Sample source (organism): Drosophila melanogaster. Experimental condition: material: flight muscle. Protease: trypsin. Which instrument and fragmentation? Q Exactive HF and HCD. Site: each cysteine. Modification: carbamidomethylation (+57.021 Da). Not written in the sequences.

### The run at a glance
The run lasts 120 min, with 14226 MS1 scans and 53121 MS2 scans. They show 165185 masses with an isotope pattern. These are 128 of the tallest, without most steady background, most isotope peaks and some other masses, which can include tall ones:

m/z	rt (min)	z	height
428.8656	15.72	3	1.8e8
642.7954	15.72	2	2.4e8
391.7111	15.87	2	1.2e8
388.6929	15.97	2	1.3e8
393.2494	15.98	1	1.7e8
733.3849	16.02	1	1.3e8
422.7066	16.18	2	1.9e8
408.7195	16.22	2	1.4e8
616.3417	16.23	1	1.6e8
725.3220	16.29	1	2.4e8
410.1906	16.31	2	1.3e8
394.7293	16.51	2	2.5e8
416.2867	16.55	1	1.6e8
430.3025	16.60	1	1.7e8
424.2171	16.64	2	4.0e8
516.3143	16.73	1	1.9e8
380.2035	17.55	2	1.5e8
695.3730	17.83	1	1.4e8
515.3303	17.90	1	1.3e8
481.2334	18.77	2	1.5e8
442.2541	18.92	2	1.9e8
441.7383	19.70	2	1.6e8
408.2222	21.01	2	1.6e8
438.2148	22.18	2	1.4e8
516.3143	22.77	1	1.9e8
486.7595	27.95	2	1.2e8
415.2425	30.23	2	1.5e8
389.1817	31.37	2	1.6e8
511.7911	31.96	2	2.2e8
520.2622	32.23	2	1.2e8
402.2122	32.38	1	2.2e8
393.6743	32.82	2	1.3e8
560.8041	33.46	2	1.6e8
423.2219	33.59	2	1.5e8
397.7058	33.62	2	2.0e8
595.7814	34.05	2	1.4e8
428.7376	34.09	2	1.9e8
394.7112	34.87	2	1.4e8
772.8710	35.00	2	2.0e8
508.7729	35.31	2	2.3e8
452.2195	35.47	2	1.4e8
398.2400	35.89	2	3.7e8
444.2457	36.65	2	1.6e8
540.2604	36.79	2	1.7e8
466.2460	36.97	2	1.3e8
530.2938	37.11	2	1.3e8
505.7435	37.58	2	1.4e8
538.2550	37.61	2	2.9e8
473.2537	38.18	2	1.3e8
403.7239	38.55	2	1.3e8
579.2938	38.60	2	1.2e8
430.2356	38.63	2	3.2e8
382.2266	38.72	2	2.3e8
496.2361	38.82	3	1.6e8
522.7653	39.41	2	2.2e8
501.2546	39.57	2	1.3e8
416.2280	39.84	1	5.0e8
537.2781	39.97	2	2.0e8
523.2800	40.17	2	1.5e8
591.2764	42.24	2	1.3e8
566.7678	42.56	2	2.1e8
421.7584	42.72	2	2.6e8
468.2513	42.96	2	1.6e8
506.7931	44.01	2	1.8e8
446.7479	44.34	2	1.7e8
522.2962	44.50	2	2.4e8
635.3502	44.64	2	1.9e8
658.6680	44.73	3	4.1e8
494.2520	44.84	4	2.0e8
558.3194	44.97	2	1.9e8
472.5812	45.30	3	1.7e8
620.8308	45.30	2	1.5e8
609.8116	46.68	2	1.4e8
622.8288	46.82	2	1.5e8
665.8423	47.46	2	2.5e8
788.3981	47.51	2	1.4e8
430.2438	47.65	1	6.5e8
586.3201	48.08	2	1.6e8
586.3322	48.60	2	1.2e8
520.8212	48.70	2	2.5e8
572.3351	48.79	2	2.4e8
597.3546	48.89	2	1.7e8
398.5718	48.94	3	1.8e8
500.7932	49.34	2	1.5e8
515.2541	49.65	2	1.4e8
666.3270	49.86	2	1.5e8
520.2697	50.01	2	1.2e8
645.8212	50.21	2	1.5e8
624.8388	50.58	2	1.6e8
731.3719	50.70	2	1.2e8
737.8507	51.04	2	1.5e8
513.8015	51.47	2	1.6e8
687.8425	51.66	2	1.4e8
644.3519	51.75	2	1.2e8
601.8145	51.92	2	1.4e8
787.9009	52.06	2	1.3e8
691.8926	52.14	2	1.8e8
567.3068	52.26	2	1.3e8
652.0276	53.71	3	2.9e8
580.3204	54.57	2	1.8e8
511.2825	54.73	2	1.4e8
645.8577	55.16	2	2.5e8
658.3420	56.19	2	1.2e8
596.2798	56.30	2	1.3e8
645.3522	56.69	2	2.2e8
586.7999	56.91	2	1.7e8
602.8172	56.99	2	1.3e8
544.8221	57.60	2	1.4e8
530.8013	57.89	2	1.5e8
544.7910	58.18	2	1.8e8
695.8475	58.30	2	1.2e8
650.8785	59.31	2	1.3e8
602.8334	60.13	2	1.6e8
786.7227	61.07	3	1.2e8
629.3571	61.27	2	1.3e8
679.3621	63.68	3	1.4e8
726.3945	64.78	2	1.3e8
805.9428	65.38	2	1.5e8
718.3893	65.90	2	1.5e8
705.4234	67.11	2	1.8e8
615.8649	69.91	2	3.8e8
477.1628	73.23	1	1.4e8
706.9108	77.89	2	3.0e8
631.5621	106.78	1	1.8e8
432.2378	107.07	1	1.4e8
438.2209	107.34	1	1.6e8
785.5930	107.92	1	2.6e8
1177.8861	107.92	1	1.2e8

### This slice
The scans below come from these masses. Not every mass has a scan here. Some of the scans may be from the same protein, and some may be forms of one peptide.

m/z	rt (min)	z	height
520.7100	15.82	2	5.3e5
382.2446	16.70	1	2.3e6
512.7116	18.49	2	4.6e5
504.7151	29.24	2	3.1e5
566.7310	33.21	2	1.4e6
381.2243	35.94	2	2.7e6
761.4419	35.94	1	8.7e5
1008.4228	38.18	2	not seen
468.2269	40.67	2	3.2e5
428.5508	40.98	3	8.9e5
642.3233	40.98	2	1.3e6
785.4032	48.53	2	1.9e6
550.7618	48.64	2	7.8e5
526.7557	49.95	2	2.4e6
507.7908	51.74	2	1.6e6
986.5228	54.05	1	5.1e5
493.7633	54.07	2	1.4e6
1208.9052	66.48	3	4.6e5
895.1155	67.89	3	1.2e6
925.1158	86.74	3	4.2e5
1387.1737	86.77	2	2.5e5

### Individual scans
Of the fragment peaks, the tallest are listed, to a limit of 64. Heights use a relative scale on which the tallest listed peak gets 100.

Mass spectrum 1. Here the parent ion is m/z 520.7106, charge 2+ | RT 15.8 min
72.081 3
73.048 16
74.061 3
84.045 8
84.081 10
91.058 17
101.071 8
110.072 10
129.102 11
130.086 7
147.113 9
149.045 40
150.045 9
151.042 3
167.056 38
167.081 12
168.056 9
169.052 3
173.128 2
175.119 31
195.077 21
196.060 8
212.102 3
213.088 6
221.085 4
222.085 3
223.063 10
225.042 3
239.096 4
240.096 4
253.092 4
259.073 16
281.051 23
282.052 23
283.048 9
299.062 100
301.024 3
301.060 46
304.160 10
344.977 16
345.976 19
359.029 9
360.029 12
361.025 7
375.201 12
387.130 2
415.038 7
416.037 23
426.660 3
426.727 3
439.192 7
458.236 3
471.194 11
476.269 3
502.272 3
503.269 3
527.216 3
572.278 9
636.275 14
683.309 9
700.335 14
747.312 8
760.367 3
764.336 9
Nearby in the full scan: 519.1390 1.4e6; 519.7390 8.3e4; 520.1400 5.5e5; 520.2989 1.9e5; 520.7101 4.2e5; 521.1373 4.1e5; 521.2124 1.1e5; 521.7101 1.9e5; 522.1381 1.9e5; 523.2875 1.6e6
Proposed peptides:
1) EM[+15.9949]QNM[+15.9949]AER (prob. 90%)
Source protein: Ryanodine receptor (RyR, Q24498)
Fragment ions: 84.045 imm. E-H2O, 101.071 imm. Q, 175.119 y1, 213.088 b2-CH4SO, 259.073 b2-H2O, 304.160 y2, 375.201 y3, 387.130 b3-H2O, 458.236 y4-CH4SO, 572.278 y5-CH4SO, 636.275 y5, 700.335 y6-CH4SO, 747.312 y6-NH3, 764.336 y6

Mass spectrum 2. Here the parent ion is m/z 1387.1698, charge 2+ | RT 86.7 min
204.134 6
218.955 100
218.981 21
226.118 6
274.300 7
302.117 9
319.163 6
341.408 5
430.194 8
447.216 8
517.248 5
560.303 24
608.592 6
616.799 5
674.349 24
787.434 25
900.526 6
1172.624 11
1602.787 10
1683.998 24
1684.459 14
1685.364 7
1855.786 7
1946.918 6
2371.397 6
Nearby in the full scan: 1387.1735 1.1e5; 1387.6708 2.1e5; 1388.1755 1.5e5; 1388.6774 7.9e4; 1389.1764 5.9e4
Proposed peptides:
1) TSMLTFFNQTSDDLGNTILNLQDGK (prob. 90%)
Source protein: Ryanodine receptor (RyR, Q24498)
Fragment ions: 204.134 y2, 302.117 b3-H2O, 319.163 y3, 430.194 y4-NH3, 447.216 y4, 560.303 y5, 674.349 y6, 787.434 y7, 900.526 y8, 1172.624 y11, 1602.787 y15, 1855.786 b17-H2O

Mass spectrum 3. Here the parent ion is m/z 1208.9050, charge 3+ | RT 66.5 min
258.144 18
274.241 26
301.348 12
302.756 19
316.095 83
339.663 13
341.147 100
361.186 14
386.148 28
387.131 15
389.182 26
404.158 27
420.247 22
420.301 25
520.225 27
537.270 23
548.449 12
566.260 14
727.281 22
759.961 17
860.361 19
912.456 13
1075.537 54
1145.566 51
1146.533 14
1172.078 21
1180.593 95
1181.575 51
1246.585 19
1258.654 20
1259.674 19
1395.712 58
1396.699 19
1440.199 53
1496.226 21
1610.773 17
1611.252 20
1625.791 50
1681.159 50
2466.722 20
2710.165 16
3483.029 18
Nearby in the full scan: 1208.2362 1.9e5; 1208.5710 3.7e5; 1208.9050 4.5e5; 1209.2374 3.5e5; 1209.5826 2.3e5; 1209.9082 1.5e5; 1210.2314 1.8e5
Proposed peptides:
1) QM[+15.9949]GAPDQPQYMPNPIDTNNVHLDNDLNSLVQK with an M+2 precursor (prob. 60%)
Source protein: Ryanodine receptor (RyR, Q24498), if the peptide is right
Fragment ions: 258.144 y2-NH3, 316.095 b3-NH3, 386.148 b4-H2O, 387.131 b4-NH3, 389.182 internal PQY, 404.158 b4, 727.281 b7-NH3, 912.456 y16²⁺, 1145.566 y10, 1172.078 y21-NH3²⁺, 1180.593 y21²⁺, 1258.654 y11, 1395.712 y12, 1440.199 y25²⁺

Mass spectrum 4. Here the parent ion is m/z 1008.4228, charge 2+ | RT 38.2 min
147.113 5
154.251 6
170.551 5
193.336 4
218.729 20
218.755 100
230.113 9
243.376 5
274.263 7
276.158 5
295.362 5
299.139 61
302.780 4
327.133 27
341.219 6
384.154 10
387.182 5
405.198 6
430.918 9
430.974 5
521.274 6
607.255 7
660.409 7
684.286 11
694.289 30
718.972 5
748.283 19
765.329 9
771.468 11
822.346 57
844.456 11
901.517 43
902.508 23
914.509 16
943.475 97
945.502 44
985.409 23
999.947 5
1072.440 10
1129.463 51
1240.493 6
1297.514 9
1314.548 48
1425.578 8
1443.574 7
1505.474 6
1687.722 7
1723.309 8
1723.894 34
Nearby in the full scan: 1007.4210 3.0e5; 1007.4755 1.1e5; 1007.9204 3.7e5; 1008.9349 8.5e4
Proposed peptides:
1) YYGSTQGQGSYGASSDEEK with an M+2 precursor (prob. 99%)
Source protein: Ryanodine receptor (RyR, Q24498)
Fragment ions: 147.113 y1, 230.113 internal TQ, 276.158 y2, 299.139 a2, 327.133 b2, 384.154 b3, 387.182 y3-H2O, 405.198 y3, 607.255 y5, 694.289 y6, 765.329 y7, 822.346 y8, 985.409 y9, 1072.440 y10, 1129.463 y11, 1240.493 y12-NH3, 1297.514 y13-NH3, 1314.548 y13, 1425.578 y14-NH3, 1687.722 y17

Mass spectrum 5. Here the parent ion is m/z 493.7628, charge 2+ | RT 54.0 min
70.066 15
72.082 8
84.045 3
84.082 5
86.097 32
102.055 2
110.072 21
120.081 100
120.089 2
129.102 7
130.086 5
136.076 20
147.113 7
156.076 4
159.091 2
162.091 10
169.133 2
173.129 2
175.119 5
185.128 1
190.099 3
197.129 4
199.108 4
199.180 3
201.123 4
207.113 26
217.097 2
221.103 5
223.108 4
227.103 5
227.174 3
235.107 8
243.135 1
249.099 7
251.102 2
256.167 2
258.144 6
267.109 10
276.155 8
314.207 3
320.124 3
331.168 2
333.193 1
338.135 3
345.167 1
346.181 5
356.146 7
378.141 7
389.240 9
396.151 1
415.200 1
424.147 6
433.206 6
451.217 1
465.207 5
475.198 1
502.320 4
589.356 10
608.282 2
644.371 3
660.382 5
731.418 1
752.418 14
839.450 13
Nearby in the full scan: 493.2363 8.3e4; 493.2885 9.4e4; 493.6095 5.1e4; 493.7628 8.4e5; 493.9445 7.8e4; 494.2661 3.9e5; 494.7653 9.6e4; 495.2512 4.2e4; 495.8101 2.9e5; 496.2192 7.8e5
Proposed peptides:
1) FSYSLLEK (prob. 99%)
Source protein: Ryanodine receptor (RyR, Q24498)
Fragment ions: 84.045 imm. E-H2O, 84.082 imm. K-NH3, 86.097 imm. L/I, 102.055 imm. E, 120.081 imm. F, 129.102 y1-H2O, 130.086 y1-NH3, 136.076 imm. Y, 147.113 y1, 173.129 internal SL-CO, 199.180 internal LL-CO, 201.123 internal SL, 207.113 a2, 217.097 b2-H2O, 223.108 internal SY-CO, 227.174 internal LL, 235.107 b2, 243.135 internal LE, 251.102 internal SY, 258.144 y2-H2O, 276.155 y2, 314.207 internal SLL, 320.124 internal SYS-H2O, 338.135 internal SYS, 389.240 y3, 451.217 internal SYSL, 502.320 y4, 589.356 y5, 752.418 y6, 839.450 y7

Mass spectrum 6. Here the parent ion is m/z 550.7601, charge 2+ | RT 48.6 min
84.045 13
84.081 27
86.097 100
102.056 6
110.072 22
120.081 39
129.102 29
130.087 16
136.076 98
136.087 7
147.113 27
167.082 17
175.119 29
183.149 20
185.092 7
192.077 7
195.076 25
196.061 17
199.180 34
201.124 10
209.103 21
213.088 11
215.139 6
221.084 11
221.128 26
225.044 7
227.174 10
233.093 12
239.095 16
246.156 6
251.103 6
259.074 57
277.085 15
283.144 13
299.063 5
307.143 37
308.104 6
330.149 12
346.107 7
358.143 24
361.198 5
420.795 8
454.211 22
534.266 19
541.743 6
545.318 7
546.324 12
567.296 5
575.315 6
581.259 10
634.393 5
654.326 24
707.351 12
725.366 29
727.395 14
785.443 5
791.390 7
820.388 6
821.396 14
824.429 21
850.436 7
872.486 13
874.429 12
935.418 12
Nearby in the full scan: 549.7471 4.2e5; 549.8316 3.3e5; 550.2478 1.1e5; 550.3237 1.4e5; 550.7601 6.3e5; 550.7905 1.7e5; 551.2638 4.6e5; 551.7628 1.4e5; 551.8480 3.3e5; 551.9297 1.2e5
Proposed peptides:
1) EM[+15.9949]VASIFCK (prob. 99%)
Source protein: Ryanodine receptor (RyR, Q24498)
Fragment ions: 84.045 imm. E-H2O, 84.081 imm. K-NH3, 86.097 imm. L/I, 102.056 a1, 120.081 imm. F, 129.102 y1-H2O, 130.087 y1-NH3, 147.113 y1, 213.088 b2-CH4SO, 259.074 b2-H2O, 277.085 b2, 307.143 y2, 358.143 b3-H2O, 454.211 y3, 567.296 y4, 654.326 y5, 707.351 y6-H2O, 725.366 y6, 824.429 y7

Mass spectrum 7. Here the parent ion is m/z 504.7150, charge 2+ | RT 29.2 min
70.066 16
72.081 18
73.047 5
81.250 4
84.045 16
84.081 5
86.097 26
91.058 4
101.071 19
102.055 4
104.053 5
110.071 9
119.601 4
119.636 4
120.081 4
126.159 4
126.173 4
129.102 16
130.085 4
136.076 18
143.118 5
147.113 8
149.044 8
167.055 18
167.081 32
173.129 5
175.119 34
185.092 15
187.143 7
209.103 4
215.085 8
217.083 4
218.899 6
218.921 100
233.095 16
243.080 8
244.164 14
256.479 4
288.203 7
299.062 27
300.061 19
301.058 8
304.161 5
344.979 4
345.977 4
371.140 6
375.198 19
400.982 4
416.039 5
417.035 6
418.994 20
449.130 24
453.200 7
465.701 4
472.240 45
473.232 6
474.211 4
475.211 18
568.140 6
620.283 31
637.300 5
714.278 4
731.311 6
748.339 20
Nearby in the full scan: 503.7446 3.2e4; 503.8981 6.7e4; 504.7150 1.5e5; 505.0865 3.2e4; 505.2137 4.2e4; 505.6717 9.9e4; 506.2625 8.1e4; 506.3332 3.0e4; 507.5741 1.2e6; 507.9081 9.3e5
Against scan 1, this peptide measures about 31.99 Da lighter. Shared peaks include that scan's y1, y2 and y3.
Proposed peptides:
1) EMQNMAER (prob. 99%)
Source protein: Ryanodine receptor (RyR, Q24498)
Fragment ions: 84.045 imm. E-H2O, 101.071 imm. Q, 102.055 a1, 104.053 imm. M, 175.119 y1, 233.095 a2, 243.080 b2-H2O, 304.161 y2, 371.140 b3-H2O, 375.198 y3, 620.283 y5, 731.311 y6-NH3, 748.339 y6

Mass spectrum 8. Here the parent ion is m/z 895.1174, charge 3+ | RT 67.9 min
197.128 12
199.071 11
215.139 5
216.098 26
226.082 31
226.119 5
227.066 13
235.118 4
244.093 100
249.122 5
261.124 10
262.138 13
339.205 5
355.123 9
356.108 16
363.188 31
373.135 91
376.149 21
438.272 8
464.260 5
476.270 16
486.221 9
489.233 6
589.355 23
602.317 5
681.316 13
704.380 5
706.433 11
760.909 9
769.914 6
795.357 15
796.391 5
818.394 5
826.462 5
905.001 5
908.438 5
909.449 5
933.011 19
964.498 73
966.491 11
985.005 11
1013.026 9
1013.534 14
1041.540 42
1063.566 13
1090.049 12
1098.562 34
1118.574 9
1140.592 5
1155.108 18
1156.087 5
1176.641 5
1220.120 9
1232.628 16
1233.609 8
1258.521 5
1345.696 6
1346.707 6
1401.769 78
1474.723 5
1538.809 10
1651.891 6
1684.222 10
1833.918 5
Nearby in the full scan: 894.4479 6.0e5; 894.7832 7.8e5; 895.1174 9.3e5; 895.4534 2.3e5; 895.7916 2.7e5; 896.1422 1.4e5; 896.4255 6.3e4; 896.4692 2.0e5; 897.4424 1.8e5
Proposed peptides:
1) NEELNGCGGVIHPQLVPYDLLTDK with an M+2 precursor (prob. 99%)
Source protein: Ryanodine receptor (RyR, Q24498)
Fragment ions: 197.128 internal VP, 215.139 internal LT, 216.098 a2, 226.082 b2-H2O, 226.119 internal PQ, 227.066 b2-NH3, 235.118 internal HP, 244.093 b2, 261.124 internal PY, 262.138 y2, 339.205 internal PQL, 355.123 b3-H2O, 356.108 b3-NH3, 363.188 y3, 373.135 b3, 376.149 internal PYD, 438.272 internal PQLV, 476.270 y4, 486.221 b4, 489.233 internal PYDL, 589.355 y5, 602.317 internal PYDLL, 704.380 y6, 760.909 y13-H2O²⁺, 769.914 y13²⁺, 826.462 y14²⁺, 933.011 y17²⁺, 964.498 y8, 1013.026 y18²⁺, 1013.534 y18²⁺ isotope, 1041.540 y19²⁺, 1063.566 y9, 1090.049 y20-NH3²⁺, 1098.562 y20²⁺, 1155.108 y21²⁺, 1176.641 y10, 1401.769 y12, 1538.809 y13, 1651.891 y14

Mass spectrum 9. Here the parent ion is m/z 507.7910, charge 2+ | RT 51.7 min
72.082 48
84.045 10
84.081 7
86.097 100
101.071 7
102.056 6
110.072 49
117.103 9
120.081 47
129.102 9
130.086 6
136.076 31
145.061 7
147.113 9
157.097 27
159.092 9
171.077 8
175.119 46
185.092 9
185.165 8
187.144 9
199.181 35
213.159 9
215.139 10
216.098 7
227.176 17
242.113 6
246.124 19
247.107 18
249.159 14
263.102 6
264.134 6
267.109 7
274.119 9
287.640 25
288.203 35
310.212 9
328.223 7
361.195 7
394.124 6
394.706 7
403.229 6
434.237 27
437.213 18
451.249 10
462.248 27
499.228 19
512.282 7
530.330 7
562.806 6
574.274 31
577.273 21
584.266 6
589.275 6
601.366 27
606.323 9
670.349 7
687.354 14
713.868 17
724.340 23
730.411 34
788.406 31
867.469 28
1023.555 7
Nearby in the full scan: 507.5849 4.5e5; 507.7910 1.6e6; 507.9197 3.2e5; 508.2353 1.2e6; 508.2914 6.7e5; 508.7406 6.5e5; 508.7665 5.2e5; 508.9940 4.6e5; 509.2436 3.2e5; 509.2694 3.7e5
Proposed peptides:
1) LLTLHFDR (prob. 99%)
Source protein: Ryanodine receptor (RyR, Q24498)
Fragment ions: 86.097 imm. L/I, 110.072 imm. H, 120.081 imm. F, 175.119 y1, 187.144 internal LT-CO, 199.181 a2, 215.139 internal LT, 227.176 b2, 263.102 internal FD, 287.640 y4²⁺, 310.212 b3-H2O, 328.223 b3, 394.706 y6²⁺, 437.213 y3, 451.249 y7²⁺, 574.274 y4, 687.354 y5, 788.406 y6

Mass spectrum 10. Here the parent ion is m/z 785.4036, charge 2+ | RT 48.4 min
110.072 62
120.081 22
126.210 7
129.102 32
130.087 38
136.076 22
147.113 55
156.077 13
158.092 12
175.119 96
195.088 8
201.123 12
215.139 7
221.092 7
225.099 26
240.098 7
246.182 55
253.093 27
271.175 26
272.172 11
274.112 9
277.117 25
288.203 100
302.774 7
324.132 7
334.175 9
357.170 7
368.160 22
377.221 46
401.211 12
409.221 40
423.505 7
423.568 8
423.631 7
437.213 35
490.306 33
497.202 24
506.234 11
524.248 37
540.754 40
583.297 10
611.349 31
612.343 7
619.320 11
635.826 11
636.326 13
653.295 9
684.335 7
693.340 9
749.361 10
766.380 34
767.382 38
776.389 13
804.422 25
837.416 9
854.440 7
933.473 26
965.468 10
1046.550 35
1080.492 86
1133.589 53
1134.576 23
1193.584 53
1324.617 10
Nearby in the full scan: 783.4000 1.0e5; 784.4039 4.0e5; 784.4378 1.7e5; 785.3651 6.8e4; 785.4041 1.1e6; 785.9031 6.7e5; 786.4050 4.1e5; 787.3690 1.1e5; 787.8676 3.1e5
Proposed peptides:
1) IADHSLEAQDIMVK (prob. 99%)
Source protein: Ryanodine receptor (RyR, Q24498)
Fragment ions: 110.072 imm. H, 129.102 y1-H2O, 130.087 y1-NH3, 147.113 y1, 201.123 internal SL, 225.099 internal HS, 246.182 y2, 253.093 internal DH, 324.132 internal ADH, 377.221 y3, 409.221 a4, 437.213 b4, 490.306 y4, 506.234 b5-H2O, 524.248 b5, 540.754 b10²⁺, 619.320 b6-H2O, 635.826 y11²⁺, 636.326 y11²⁺ isotope, 684.335 y12-H2O²⁺, 693.340 y12²⁺, 766.380 b7, 776.389 p-H2O²⁺, 804.422 y7, 837.416 b8, 933.473 y8, 965.468 b9, 1046.550 y9, 1080.492 b10, 1133.589 y10, 1193.584 b11, 1324.617 b12

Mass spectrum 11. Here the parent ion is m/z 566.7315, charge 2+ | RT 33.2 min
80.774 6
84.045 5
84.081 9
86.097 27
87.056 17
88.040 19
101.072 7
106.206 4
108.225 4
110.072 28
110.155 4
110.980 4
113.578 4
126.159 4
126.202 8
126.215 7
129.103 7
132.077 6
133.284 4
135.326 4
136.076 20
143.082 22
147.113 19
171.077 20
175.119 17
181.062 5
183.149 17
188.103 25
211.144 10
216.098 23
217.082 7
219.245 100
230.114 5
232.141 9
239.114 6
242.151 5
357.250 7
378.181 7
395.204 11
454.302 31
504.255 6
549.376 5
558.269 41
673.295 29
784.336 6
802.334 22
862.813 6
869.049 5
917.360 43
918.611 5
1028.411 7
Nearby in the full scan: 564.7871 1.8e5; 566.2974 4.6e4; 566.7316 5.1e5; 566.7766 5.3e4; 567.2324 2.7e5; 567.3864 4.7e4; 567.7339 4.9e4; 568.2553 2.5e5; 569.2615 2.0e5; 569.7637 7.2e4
Proposed peptides:
1) NTDEDYYGR (prob. 99%)
Source protein: Ryanodine receptor (RyR, Q24498)
Fragment ions: 84.045 imm. E-H2O, 87.056 a1, 88.040 imm. D, 136.076 imm. Y, 175.119 y1, 188.103 a2, 216.098 b2, 232.141 y2, 378.181 y3-NH3, 395.204 y3, 558.269 y4, 673.295 y5, 784.336 y6-H2O, 802.334 y6, 917.360 y7

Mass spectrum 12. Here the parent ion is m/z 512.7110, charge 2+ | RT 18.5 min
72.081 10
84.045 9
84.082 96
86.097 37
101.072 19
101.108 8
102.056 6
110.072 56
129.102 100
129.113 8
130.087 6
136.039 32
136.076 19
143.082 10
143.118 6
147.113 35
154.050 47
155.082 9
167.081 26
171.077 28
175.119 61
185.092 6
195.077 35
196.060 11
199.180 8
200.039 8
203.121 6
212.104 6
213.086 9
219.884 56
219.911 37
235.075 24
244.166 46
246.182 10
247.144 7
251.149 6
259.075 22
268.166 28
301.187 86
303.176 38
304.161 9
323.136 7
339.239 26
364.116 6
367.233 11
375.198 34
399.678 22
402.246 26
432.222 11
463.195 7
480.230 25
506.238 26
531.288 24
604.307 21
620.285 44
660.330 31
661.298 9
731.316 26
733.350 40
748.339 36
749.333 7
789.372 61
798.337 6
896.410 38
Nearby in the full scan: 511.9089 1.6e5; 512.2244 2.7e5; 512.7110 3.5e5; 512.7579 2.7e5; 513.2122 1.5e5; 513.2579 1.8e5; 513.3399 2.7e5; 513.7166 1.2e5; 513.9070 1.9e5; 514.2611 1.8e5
Relative to scan 1, this peptide measures about 16.00 Da lighter. The peaks in common include scan 1's y1, y2 and y3. Shifted by that mass: scan 1's y5 to 620.285, y6 to 748.339.
Proposed peptides:
1) EM[+15.9949]QNMAER (prob. 99%)
Source protein: Ryanodine receptor (RyR, Q24498)
Fragment ions: 84.045 imm. E-H2O, 101.072 imm. Q, 102.056 a1, 129.113 imm. R, 175.119 y1, 213.086 b2-CH4SO, 259.075 b2-H2O, 304.161 y2, 375.198 y3, 506.238 y4, 620.285 y5, 731.316 y6-NH3, 748.339 y6

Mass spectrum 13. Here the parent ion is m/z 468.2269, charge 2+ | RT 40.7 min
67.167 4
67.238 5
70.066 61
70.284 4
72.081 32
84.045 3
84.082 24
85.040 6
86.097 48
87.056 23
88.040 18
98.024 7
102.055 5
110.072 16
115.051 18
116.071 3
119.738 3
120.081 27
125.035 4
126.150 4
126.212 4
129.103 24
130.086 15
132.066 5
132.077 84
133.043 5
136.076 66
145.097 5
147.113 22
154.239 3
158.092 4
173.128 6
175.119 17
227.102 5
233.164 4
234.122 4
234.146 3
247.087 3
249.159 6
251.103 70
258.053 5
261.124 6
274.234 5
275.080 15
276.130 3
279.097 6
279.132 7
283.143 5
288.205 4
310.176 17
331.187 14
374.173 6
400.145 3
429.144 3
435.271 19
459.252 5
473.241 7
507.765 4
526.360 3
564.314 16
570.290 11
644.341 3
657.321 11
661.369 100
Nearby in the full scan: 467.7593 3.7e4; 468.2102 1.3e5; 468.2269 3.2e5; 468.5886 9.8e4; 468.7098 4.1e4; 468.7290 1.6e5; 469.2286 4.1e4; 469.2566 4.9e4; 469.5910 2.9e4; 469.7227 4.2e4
Proposed peptides:
1) NCPEFIR (prob. 90%)
Source protein: Ryanodine receptor (RyR, Q24498)
Fragment ions: 70.066 imm. P, 84.045 imm. E-H2O, 86.097 imm. L/I, 87.056 a1, 102.055 imm. E, 120.081 imm. F, 133.043 imm. C(cam), 158.092 y1-NH3, 175.119 y1, 247.087 a2, 258.053 b2-NH3, 275.080 b2, 288.205 y2, 331.187 y5²⁺, 374.173 internal PEF, 435.271 y3, 564.314 y4, 644.341 y5-NH3, 661.369 y5

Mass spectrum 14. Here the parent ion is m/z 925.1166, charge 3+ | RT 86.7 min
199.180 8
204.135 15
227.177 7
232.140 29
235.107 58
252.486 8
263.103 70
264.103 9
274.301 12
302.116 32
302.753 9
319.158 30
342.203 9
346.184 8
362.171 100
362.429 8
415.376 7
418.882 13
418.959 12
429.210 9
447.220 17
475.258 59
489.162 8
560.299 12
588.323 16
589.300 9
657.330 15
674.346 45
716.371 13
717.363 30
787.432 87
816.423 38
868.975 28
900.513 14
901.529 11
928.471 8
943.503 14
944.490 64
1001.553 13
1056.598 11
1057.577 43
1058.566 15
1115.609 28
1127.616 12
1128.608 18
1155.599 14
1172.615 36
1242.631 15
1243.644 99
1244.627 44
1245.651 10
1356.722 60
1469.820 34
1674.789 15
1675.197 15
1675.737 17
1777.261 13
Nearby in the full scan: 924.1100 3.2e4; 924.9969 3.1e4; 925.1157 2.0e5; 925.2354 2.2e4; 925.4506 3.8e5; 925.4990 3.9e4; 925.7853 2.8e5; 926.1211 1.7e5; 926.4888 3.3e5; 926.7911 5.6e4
The same neutral mass as scan 2, in a different charge state and at about the same time. Shared peaks include that scan's y2, y3, y4, y5, y6, y7, y8 and y11.
Proposed peptides:
1) TSMLTFFNQTSDDLGNTILNLQDGK (prob. 90%)
Source protein: Ryanodine receptor (RyR, Q24498)
Fragment ions: 204.135 y2, 302.116 b3-H2O, 319.158 y3, 429.210 y4-H2O, 447.220 y4, 560.299 y5, 657.330 y6-NH3, 674.346 y6, 787.432 y7, 900.513 y8, 1001.553 y9, 1115.609 y10, 1155.599 y11-NH3, 1172.615 y11

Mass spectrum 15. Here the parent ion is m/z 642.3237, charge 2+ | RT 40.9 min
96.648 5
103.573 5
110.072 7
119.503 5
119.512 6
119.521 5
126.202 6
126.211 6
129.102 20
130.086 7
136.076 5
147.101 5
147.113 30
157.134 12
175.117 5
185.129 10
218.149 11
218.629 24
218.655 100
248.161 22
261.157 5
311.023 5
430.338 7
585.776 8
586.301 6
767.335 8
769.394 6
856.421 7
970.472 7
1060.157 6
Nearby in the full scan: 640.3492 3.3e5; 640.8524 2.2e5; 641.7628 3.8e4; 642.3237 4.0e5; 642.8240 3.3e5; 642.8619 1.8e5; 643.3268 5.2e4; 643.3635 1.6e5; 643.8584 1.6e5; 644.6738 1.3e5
Proposed peptides:
1) LAENSHDIWAK (prob. 99%)
Source protein: Ryanodine receptor (RyR, Q24498)
Fragment ions: 110.072 imm. H, 129.102 y1-H2O, 130.086 y1-NH3, 147.113 y1, 157.134 a2, 185.129 b2, 218.149 y2, 585.776 y10²⁺, 767.335 b7, 769.394 y6, 856.421 y7, 970.472 y8

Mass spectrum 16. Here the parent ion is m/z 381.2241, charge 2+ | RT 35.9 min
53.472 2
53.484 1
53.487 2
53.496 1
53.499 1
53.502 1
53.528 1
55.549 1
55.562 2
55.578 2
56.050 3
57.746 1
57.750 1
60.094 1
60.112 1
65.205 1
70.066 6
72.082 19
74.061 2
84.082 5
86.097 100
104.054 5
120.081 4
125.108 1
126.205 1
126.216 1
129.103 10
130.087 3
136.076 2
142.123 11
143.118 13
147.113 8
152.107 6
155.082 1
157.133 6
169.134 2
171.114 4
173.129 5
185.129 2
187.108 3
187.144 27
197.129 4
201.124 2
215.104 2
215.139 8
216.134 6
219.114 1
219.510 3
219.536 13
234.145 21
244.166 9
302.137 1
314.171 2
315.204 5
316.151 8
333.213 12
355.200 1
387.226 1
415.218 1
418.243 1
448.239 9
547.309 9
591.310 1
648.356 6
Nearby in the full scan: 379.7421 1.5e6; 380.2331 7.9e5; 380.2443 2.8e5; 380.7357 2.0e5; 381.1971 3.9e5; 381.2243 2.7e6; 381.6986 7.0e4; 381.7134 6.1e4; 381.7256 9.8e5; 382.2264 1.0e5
Proposed peptides:
1) LTVDVSK (prob. 99%)
Source protein: Ryanodine receptor (RyR, Q24498)
Fragment ions: 72.082 imm. V, 74.061 imm. T, 84.082 imm. K-NH3, 86.097 imm. L/I, 129.103 y1-H2O, 130.087 y1-NH3, 147.113 y1, 173.129 internal TV-CO, 187.108 internal VS, 187.144 a2, 197.129 b2-H2O, 201.124 internal TV, 215.104 internal VD, 215.139 b2, 216.134 y2-H2O, 234.145 y2, 302.137 internal DVS, 314.171 internal VDV, 315.204 y3-H2O, 316.151 internal TVD, 333.213 y3, 415.218 internal TVDV, 448.239 y4, 547.309 y5, 648.356 y6

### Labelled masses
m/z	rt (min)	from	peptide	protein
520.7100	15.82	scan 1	EM[+15.9949]QNM[+15.9949]AER	RyR
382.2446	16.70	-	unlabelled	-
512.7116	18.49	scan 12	EM[+15.9949]QNMAER	RyR
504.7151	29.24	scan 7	EMQNMAER	RyR
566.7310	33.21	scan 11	NTDEDYYGR	RyR
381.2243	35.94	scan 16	LTVDVSK	RyR
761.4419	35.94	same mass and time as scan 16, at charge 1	LTVDVSK	RyR
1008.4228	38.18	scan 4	YYGSTQGQGSYGASSDEEK with an M+2 precursor	RyR
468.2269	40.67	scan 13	NCPEFIR	RyR
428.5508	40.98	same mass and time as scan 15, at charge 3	LAENSHDIWAK	RyR
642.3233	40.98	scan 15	LAENSHDIWAK	RyR
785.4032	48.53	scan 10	IADHSLEAQDIMVK	RyR
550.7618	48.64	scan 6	EM[+15.9949]VASIFCK	RyR
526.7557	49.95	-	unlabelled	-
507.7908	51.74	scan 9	LLTLHFDR	RyR
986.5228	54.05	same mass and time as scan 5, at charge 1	FSYSLLEK	RyR
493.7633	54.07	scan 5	FSYSLLEK	RyR
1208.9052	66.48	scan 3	QM[+15.9949]GAPDQPQYMPNPIDTNNVHLDNDLNSLVQK with an M+2 precursor (uncertain)	RyR, if the peptide is right
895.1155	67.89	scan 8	NEELNGCGGVIHPQLVPYDLLTDK with an M+2 precursor	RyR
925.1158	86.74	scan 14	TSMLTFFNQTSDDLGNTILNLQDGK	RyR
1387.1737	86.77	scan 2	TSMLTFFNQTSDDLGNTILNLQDGK	RyR

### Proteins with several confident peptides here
- Scans 1, 2, 4, 5, 6, 7, 8, 9, 10, 11, 12, 13, 14, 15 and 16: 12 peptides of Ryanodine receptor (RyR, Q24498). These scans cover residues 2720-2726, 2737-2744, 2748-2766, 2813-2821, 2969-2987, 2990-3013, 3059-3066, 3141-3149, 3187-3218 and 3335-3348 of its 5127 residues. Scan 3 may belong here too.